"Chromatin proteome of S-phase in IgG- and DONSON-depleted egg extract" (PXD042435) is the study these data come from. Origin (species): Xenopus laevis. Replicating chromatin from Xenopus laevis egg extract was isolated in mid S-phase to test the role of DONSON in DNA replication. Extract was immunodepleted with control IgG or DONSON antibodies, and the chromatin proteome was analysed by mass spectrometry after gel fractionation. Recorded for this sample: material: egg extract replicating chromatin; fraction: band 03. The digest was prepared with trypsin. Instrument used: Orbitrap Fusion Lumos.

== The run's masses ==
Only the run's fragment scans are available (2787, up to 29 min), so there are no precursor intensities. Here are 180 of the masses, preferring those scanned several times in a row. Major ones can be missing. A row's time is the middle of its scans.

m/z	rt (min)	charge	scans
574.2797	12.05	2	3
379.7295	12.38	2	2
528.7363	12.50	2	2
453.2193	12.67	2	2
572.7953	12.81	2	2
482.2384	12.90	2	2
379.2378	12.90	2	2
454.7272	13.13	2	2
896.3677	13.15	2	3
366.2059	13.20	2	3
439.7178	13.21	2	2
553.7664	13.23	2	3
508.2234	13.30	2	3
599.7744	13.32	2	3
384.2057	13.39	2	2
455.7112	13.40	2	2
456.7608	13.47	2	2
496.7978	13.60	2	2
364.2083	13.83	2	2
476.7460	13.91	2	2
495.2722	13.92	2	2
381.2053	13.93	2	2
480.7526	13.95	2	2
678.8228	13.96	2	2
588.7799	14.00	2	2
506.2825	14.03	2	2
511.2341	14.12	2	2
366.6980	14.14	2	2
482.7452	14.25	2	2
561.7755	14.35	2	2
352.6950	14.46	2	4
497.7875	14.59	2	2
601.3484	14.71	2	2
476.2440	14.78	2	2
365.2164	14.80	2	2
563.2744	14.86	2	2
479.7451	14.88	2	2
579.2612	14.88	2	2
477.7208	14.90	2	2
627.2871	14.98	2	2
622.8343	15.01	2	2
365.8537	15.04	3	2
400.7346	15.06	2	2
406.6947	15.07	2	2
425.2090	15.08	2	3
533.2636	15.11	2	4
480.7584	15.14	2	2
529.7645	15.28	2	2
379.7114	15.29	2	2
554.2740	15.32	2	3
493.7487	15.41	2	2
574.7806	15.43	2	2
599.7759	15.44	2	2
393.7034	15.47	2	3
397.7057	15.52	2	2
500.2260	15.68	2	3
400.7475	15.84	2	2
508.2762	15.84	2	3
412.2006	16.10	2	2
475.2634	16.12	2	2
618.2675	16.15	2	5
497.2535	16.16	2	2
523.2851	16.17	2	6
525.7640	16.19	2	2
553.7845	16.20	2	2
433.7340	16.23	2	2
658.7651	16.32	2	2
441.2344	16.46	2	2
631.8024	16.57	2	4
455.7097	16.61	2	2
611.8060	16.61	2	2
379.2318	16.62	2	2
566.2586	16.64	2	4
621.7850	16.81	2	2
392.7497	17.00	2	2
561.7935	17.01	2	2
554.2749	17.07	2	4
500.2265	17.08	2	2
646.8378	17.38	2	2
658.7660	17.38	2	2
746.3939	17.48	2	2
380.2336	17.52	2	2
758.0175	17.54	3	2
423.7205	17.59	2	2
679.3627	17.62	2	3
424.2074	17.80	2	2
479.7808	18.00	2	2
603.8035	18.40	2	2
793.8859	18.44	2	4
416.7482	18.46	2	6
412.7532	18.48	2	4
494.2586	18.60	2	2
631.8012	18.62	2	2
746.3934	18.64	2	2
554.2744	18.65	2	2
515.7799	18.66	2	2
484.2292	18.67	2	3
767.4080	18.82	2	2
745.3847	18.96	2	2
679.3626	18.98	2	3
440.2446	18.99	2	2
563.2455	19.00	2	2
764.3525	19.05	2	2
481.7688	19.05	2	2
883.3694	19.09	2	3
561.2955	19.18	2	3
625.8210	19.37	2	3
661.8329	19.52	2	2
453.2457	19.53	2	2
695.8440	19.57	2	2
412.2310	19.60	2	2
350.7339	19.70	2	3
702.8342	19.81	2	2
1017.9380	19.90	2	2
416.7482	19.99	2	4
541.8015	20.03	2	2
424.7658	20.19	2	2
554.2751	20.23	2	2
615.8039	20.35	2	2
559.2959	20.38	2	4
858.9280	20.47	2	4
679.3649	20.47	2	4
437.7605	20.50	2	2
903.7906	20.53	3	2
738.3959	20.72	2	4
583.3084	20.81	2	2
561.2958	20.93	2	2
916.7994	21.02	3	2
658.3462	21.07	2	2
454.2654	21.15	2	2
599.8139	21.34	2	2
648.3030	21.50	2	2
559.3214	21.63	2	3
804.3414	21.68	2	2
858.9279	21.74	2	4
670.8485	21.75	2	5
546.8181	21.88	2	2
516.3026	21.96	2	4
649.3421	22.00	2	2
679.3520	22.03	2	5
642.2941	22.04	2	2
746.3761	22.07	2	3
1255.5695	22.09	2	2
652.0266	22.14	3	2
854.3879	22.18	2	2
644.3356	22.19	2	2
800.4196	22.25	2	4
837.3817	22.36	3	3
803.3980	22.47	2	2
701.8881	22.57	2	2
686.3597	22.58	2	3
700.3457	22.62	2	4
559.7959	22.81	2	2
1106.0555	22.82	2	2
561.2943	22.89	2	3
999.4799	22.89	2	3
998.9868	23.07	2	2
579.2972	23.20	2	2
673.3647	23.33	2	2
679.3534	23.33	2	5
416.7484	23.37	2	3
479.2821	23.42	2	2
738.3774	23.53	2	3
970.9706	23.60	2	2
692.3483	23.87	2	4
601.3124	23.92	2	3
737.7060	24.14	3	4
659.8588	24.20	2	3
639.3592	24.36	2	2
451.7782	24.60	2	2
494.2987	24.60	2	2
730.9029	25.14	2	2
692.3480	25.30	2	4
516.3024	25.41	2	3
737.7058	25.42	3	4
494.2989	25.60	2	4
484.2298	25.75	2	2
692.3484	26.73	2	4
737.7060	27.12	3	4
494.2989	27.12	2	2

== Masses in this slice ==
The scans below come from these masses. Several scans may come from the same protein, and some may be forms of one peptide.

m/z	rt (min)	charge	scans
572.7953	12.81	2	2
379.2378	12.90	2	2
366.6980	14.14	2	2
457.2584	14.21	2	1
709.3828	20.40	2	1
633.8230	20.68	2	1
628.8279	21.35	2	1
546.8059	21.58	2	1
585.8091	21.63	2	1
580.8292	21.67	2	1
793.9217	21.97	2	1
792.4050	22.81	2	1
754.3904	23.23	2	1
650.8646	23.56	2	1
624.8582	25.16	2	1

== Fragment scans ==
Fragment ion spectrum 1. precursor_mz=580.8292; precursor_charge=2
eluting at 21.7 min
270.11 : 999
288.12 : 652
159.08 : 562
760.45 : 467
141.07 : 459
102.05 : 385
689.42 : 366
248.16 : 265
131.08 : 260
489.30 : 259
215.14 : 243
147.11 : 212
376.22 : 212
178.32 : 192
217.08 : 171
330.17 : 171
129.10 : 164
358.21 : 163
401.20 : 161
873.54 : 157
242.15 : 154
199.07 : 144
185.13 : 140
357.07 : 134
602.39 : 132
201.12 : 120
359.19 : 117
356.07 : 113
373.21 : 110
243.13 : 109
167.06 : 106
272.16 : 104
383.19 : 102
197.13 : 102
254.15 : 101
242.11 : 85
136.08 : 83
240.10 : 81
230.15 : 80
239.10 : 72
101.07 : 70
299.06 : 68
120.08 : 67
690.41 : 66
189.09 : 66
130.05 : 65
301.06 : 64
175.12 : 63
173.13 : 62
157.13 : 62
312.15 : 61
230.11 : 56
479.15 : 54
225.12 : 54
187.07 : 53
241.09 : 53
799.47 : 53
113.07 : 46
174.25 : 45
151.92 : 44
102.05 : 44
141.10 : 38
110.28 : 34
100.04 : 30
Possible sequences:
1. ASELASIIQTK (99%)
From: Supervillin isoform X1 (LOC108719847, A0A8J1L1B5)
Peak annotations: y1 at 147.11, y2 at 248.16, y3 at 376.22, y4 at 489.30, y5 at 602.39, y6 at 689.42, y7 at 760.45, y8 at 873.54, b2 at 159.08, b3 at 288.12, b4 at 401.20, y1-H2O at 129.10, y2-H2O at 230.15, y3-H2O at 358.21, y3-NH3 at 359.19, b2-H2O at 141.07, b3-H2O at 270.11, b4-H2O at 383.19, a2 at 131.08, a4 at 373.21, LA-CO internal at 157.13, SI-CO internal at 173.13, LA internal at 185.13, SE-CO internal at 189.09, SE-H2O internal at 199.07, SI internal at 201.12, EL-CO internal at 215.14, SE internal at 217.08, EL-H2O internal at 225.12, QT internal at 230.11, IQ internal at 242.15, EL internal at 243.13, SEL-H2O internal at 312.15, SEL internal at 330.17, imm. Q at 101.07, imm. E at 102.05

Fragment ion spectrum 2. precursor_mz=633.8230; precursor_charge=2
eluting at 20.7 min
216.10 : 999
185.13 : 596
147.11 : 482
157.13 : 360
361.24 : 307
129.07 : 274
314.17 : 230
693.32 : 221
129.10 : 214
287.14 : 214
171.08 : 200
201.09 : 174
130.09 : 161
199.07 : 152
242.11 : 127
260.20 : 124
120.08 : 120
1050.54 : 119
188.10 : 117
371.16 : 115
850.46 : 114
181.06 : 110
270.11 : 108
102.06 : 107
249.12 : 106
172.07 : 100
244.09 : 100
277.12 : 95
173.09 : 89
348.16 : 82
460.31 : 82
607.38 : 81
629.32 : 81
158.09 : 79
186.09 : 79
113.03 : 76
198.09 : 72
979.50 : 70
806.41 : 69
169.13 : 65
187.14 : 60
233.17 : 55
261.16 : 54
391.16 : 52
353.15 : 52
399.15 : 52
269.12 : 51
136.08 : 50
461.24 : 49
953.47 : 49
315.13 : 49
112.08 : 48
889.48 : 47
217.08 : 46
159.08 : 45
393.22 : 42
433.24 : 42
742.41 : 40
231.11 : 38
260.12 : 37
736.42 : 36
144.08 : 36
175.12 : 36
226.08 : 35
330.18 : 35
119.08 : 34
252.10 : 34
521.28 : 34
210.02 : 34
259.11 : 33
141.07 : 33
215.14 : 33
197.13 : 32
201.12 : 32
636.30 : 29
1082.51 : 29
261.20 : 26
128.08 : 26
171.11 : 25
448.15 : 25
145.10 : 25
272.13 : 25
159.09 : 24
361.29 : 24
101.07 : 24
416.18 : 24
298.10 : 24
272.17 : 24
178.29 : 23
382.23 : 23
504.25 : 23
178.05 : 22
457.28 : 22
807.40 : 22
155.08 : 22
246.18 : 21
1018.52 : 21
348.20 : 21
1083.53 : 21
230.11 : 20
Possible sequences:
1. LAEFLGDQM(+15.99)VK (99%)
From: DNA polymerase epsilon catalytic subunit (pole.L, A0A1L8HZP3)
Peak annotations: y1 at 147.11, y2 at 246.18, y3 at 393.22, y4 at 521.28, y5 at 636.30, y6 at 693.32, y7 at 806.41, y8 at 953.47, y9 at 1082.51, b2 at 185.13, b3 at 314.17, b4 at 461.24, y1-H2O at 129.10, y1-NH3 at 130.09, y4-CH4SO at 457.28, y4-NH3 at 504.25, y6-CH4SO at 629.32, y7-CH4SO at 742.41, y8-CH4SO at 889.48, y9-CH4SO at 1018.52, a2 at 157.13, a4 at 433.24, AEF internal at 348.16, GDQM(+15.99) internal at 448.15, imm. Q at 101.07, imm. E at 102.06, imm. F at 120.08
Apparently also in the isolation window: TNAENEFVTIK (2+, m/z 633.32): b2 at 216.10, y2 at 260.20, b3 at 287.14, y3 at 361.24, b4 at 416.18, y4 at 460.31, y5 at 607.38, y6 at 736.42, y7 at 850.46, y9 at 1050.54

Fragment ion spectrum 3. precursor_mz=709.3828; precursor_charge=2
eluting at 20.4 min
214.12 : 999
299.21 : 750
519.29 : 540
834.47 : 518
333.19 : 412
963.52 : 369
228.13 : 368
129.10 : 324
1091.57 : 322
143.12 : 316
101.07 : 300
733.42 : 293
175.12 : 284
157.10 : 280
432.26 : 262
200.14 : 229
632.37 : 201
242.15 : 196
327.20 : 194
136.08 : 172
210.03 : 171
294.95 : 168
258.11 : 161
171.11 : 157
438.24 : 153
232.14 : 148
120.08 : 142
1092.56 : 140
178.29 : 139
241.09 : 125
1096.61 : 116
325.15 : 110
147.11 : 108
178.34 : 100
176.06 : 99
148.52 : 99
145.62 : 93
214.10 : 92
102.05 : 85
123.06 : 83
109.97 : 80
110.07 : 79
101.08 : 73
Possible sequences:
1. VGGLQETTLSVTGR (99%)
From: a variant or close relative of Supervillin isoform X1 (LOC108719847, A0A8J1L1B5)
Peak annotations: y1 at 175.12, y2 at 232.14, y3 at 333.19, y4 at 432.26, y5 at 519.29, y6 at 632.37, y7 at 733.42, y8 at 834.47, y9 at 963.52, y10 at 1091.57, b2 at 157.10, b3 at 214.12, b4 at 327.20, b5-NH3 at 438.24, a2 at 129.10, a4 at 299.21, GL-CO internal at 143.12, GL internal at 171.11, GGL internal at 228.13, LQ internal at 242.15, QE internal at 258.11, imm. Q at 101.07, imm. E at 102.05

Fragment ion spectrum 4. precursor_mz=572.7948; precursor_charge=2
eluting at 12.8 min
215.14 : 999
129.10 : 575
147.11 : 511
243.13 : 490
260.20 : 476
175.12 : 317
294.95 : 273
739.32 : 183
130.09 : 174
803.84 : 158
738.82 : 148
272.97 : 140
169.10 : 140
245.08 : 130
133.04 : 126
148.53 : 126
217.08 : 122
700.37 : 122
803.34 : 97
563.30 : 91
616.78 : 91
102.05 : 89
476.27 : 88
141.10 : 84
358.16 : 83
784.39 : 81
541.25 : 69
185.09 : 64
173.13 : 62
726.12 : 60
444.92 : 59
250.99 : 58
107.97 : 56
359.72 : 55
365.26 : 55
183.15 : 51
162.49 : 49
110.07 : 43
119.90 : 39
Possible sequences: no peptide assigned

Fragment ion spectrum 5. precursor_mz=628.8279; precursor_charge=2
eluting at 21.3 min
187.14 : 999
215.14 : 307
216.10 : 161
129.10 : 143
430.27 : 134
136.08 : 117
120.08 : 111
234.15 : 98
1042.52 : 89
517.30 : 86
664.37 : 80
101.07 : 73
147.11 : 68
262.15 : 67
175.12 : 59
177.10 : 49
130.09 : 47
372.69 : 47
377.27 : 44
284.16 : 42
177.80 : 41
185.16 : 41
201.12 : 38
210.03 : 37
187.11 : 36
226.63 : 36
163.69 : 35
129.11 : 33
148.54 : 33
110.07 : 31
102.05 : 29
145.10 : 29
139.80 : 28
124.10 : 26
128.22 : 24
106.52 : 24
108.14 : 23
Possible sequences:
1. TITNYFSPVSK (99%)
From: ATPase family AAA domain-containing protein 5 isoform X1 (atad5.L, A0A8J1LW67)
Peak annotations: y1 at 147.11, y2 at 234.15, y4 at 430.27, y5 at 517.30, y6 at 664.37, y9 at 1042.52, b2 at 215.14, y1-H2O at 129.10, y1-NH3 at 130.09, a2 at 187.14, VS internal at 187.11, TN internal at 216.10, SPV internal at 284.16, imm. F at 120.08, imm. Y at 136.08

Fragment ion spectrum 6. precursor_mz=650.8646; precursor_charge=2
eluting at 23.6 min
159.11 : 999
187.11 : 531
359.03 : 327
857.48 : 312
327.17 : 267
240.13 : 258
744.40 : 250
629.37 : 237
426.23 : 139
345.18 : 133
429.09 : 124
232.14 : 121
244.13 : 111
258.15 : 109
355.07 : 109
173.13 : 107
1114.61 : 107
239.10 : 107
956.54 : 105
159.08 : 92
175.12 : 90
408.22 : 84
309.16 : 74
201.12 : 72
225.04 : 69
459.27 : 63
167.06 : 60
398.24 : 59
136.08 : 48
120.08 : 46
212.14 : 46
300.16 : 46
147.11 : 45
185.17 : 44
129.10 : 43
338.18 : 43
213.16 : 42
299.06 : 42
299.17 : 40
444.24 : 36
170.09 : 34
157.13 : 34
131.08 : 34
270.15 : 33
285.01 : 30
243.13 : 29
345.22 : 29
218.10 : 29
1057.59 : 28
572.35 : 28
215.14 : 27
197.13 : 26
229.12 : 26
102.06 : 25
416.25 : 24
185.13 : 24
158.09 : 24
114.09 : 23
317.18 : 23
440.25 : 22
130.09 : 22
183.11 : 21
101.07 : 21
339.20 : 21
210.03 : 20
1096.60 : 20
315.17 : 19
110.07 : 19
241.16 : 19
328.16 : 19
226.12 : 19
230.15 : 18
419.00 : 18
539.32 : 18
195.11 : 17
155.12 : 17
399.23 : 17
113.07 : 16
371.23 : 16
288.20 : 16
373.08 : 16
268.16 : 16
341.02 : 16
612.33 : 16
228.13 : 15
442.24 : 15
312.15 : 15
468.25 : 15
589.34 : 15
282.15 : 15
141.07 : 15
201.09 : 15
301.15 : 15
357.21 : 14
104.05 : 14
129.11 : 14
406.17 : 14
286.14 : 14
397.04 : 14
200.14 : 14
Possible sequences:
1. SVGTVLDGLNIGR (99%)
From: Supervillin isoform X1 (LOC108719847, A0A8J1L1B5)
Peak annotations: y1 at 175.12, y2 at 232.14, y3 at 345.22, y4 at 459.27, y5 at 572.35, y6 at 629.37, y7 at 744.40, y8 at 857.48, y9 at 956.54, y10 at 1057.59, y11 at 1114.61, b2 at 187.11, b3 at 244.13, b4 at 345.18, b5 at 444.24, y1-NH3 at 158.09, y4-NH3 at 442.24, y11-H2O at 1096.60, b3-H2O at 226.12, b4-H2O at 327.17, b5-H2O at 426.23, b6-H2O at 539.32, a2 at 159.11, a4 at 317.18, a5 at 416.25, GT-CO internal at 131.08, GT-H2O internal at 141.07, GT internal at 159.08, TV-CO internal at 173.13, TV-H2O internal at 183.11, VL-CO internal at 185.17, LN-CO internal at 200.14, TV internal at 201.12, VL internal at 213.16, LN internal at 228.13, LD internal at 229.12, VGT-H2O internal at 240.13, VGT internal at 258.15, LDG internal at 286.14, VGTV internal at 357.21, GTVL internal at 371.23, GLNI internal at 398.24, LDGL internal at 399.23, imm. R at 129.11

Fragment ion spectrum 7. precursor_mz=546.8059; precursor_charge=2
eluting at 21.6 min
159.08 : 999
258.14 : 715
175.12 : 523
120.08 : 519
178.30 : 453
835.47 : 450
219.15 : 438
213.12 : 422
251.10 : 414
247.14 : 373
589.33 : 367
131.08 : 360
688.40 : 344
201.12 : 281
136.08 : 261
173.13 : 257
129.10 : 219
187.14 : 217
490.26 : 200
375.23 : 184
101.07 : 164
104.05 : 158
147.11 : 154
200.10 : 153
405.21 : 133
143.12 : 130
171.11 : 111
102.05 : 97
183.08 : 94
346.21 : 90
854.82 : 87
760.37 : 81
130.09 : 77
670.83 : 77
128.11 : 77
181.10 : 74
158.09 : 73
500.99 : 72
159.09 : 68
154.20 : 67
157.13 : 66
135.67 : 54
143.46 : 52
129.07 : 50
Possible sequences:
1. SAVFVVDTVR (99%)
From: DNA polymerase epsilon catalytic subunit (pole.L, A0A1L8HZP3)
Peak annotations: y1 at 175.12, y3 at 375.23, y4 at 490.26, y5 at 589.33, y6 at 688.40, y7 at 835.47, b2 at 159.08, b3 at 258.14, b4 at 405.21, y1-NH3 at 158.09, a2 at 131.08, AV-CO internal at 143.12, AV internal at 171.11, TV-CO internal at 173.13, TV internal at 201.12, VF-CO internal at 219.15, VF internal at 247.14, VFV internal at 346.21, imm. F at 120.08

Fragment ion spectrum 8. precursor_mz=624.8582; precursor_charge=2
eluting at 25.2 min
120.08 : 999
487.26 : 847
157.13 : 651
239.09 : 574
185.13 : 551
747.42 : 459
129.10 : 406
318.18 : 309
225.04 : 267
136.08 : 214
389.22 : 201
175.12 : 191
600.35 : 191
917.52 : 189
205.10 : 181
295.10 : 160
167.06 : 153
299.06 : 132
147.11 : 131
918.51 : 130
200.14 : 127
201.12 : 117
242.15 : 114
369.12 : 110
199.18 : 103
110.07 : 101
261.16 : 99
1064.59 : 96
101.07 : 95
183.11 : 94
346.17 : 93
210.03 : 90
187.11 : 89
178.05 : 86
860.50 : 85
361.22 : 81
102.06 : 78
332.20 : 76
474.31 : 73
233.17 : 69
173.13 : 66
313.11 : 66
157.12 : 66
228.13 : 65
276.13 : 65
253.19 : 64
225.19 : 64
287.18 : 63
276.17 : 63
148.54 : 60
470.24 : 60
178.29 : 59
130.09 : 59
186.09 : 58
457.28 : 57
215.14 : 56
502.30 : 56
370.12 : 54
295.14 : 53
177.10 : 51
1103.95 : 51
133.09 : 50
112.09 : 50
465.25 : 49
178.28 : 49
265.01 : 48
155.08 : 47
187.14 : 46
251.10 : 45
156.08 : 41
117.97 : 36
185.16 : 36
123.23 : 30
Possible sequences:
1. ALFGLFIPSQR (50%)
2. ALFGIFIPSQR (50%)
The I/L forms fit the peaks equally well.
From: DNA polymerase epsilon catalytic subunit (pole.L, A0A1L8HZP3)
Peak annotations (first sequence): y1 at 175.12, y4 at 487.26, y5 at 600.35, y6 at 747.42, y7 at 860.50, y8 at 917.52, y9 at 1064.59, b2 at 185.13, b3 at 332.20, b4 at 389.22, b5 at 502.30, y4-NH3 at 470.24, a2 at 157.13, a4 at 361.22, a5 at 474.31, FG-CO internal at 177.10, FG internal at 205.10, LF-CO internal at 233.17, LF internal at 261.16, LFG internal at 318.18, imm. Q at 101.07, imm. R-NH3 at 112.09, imm. F at 120.08

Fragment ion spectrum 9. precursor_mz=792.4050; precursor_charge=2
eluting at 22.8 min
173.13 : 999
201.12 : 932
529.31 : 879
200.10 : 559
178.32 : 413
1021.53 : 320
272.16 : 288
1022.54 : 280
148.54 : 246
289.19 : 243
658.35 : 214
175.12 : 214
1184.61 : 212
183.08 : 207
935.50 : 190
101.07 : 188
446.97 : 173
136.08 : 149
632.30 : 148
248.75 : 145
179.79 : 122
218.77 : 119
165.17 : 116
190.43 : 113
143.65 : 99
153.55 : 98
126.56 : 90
Possible sequences:
1. SLAQYSYLEPGSIR (99%)
From: DNA polymerase epsilon catalytic subunit (pole.L, A0A1L8HZP3)
Peak annotations: y1 at 175.12, y5 at 529.31, y6 at 658.35, y9 at 1021.53, y10 at 1184.61, b2 at 201.12, b3 at 272.16, b6-H2O at 632.30, a2 at 173.13, AQ internal at 200.10, imm. Q at 101.07, imm. Y at 136.08

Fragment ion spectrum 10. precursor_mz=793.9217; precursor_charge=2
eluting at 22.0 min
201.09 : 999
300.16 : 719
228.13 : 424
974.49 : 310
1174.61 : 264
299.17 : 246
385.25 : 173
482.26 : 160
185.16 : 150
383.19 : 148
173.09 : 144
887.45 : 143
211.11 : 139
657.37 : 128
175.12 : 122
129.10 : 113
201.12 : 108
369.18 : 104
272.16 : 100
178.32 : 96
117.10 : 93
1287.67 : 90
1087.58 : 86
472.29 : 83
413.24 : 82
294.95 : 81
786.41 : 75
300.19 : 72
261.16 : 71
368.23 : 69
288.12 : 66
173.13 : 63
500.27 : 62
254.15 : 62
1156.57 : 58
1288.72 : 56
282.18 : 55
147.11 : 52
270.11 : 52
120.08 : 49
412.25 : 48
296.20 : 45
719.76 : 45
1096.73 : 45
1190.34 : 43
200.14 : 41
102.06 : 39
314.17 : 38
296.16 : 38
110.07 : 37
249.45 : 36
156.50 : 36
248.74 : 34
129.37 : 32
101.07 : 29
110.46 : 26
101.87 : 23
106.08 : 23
Possible sequences:
1. AEVISISTEANSPIR (99%)
From: ATPase family AAA domain-containing protein 5 isoform X1 (atad5.L, A0A8J1LW67)
Peak annotations: y1 at 175.12, y3 at 385.25, y4 at 472.29, y6 at 657.37, y7 at 786.41, y8 at 887.45, y9 at 974.49, y10 at 1087.58, y11 at 1174.61, b2 at 201.09, b3 at 300.16, b4 at 413.24, b5 at 500.27, y3-NH3 at 368.23, b5-H2O at 482.26, a2 at 173.09, a3 at 272.16, IS-CO internal at 173.13, IS internal at 201.12, VIS-H2O internal at 282.18, VIS internal at 300.19, imm. E at 102.06

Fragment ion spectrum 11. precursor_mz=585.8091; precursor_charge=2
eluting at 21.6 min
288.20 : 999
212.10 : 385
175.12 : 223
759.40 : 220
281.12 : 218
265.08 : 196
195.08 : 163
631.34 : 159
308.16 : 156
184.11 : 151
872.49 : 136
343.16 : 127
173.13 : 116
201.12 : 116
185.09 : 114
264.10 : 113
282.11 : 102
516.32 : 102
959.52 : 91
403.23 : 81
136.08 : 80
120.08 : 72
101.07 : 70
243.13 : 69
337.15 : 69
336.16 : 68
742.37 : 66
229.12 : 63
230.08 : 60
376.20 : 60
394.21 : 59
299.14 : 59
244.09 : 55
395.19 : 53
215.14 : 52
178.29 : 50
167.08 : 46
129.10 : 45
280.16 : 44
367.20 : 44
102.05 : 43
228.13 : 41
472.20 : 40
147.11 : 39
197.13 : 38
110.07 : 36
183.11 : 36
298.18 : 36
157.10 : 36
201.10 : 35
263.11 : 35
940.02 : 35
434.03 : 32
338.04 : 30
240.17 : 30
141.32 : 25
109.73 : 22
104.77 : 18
Possible sequences:
1. NPSLQDLDIR (99%)
From: DNA polymerase epsilon catalytic subunit (pole.L, A0A1L8HZP3)
Peak annotations: y1 at 175.12, y2 at 288.20, y3 at 403.23, y4 at 516.32, y5 at 631.34, y6 at 759.40, y7 at 872.49, y8 at 959.52, b2 at 212.10, b3 at 299.14, y6-NH3 at 742.37, b2-NH3 at 195.08, b3-H2O at 281.12, b3-NH3 at 282.11, b4-H2O at 394.21, b4-NH3 at 395.19, a2 at 184.11, PS-CO internal at 157.10, PS-H2O internal at 167.08, SL-CO internal at 173.13, SL-H2O internal at 183.11, PS internal at 185.09, SL internal at 201.12, DL internal at 229.12, QD internal at 244.09, PSL internal at 298.18, QDLD internal at 472.20, imm. Q at 101.07

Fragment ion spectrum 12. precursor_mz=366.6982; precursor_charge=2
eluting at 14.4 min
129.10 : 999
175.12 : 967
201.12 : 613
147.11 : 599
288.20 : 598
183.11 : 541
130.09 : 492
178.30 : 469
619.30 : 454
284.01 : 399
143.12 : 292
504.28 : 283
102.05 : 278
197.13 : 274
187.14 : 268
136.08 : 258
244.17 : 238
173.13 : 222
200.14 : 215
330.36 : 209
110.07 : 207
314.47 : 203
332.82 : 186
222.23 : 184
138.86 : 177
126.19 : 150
Possible sequences: unknown

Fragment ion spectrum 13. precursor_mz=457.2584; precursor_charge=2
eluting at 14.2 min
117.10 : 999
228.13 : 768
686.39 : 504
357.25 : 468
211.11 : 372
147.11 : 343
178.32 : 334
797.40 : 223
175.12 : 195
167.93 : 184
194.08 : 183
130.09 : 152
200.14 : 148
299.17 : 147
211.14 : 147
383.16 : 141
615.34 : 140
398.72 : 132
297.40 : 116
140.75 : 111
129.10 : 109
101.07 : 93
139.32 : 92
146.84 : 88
Possible sequences:
1. VQASGNPLK (80%)
From: Supervillin isoform X1 (LOC108719847, A0A8J1L1B5), if the peptide is right
Peak annotations: y1 at 147.11, y3 at 357.25, y6 at 615.34, y7 at 686.39, b2 at 228.13, b3 at 299.17, y1-H2O at 129.10, y1-NH3 at 130.09, y8-H2O++ at 398.72, b2-NH3 at 211.11, a2 at 200.14, PL internal at 211.14, imm. Q at 101.07

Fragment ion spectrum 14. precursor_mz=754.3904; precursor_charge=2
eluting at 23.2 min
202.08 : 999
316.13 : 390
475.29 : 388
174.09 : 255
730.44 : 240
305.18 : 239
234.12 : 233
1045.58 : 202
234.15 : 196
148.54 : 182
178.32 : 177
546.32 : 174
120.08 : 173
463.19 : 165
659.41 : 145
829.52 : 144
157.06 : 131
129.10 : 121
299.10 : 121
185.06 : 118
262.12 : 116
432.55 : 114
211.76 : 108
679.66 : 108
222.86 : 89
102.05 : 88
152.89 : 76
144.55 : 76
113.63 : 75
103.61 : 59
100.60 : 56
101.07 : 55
Possible sequences:
1. NSNFSEVALAGLASK (99%)
From: Supervillin isoform X1 (LOC108719847, A0A8J1L1B5)
Peak annotations: y2 at 234.15, y3 at 305.18, y5 at 475.29, y6 at 546.32, y7 at 659.41, y8 at 730.44, y9 at 829.52, y11 at 1045.58, b2 at 202.08, b3 at 316.13, b4 at 463.19, y1-H2O at 129.10, b2-NH3 at 185.06, b3-NH3 at 299.10, a2 at 174.09, NF-CO internal at 234.12, NF internal at 262.12, imm. E at 102.05, imm. F at 120.08

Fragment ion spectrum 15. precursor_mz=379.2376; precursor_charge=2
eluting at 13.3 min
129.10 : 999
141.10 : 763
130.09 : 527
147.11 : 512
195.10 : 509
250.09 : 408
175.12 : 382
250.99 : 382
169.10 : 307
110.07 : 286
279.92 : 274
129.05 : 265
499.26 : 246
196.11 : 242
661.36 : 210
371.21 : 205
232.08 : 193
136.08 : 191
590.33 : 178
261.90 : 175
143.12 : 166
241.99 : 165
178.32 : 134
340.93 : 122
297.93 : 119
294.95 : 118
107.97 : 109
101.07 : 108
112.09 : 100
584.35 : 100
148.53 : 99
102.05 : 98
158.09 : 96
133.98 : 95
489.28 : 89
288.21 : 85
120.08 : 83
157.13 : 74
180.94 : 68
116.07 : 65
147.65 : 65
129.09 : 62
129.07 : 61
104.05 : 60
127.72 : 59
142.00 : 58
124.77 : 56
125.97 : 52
Possible sequences: none found

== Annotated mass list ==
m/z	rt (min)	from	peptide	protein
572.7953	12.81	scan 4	no label	-
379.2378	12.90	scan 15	no label	-
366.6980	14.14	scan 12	no label	-
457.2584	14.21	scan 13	VQASGNPLK (uncertain)	Supervillin isoform X1 (A0A8J1L1B5), if the peptide is right
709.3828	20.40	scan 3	VGGLQETTLSVTGR	a variant or close relative of Supervillin isoform X1 (A0A8J1L1B5)
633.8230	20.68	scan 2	LAEFLGDQM(+15.99)VK	pole.L
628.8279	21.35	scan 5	TITNYFSPVSK	atad5.L
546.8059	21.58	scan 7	SAVFVVDTVR	pole.L
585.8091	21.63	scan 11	NPSLQDLDIR	pole.L
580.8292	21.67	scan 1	ASELASIIQTK	Supervillin isoform X1 (A0A8J1L1B5)
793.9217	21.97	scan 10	AEVISISTEANSPIR	atad5.L
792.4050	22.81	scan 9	SLAQYSYLEPGSIR	pole.L
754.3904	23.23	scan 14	NSNFSEVALAGLASK	Supervillin isoform X1 (A0A8J1L1B5)
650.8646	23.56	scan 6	SVGTVLDGLNIGR	Supervillin isoform X1 (A0A8J1L1B5)
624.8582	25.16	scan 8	ALFGLFIPSQR (I or L uncertain)	pole.L

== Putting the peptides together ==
- Scans 1, 3, 6 and 14: 4 peptides of Supervillin isoform X1 (LOC108719847, A0A8J1L1B5) or of its close relatives. Scan 13 may belong here too.
- Scans 2, 7, 8, 9 and 11: 5 peptides of DNA polymerase epsilon catalytic subunit (pole.L, A0A1L8HZP3). These scans cover residues 1058-1068, 1114-1123, 1471-1484, 1497-1507 and 1509-1518 of its 2285 residues.
- Scans 5 and 10: 2 peptides of ATPase family AAA domain-containing protein 5 isoform X1 (atad5.L, A0A8J1LW67). These scans cover residues 32-42 and 557-571 of its 1745 residues.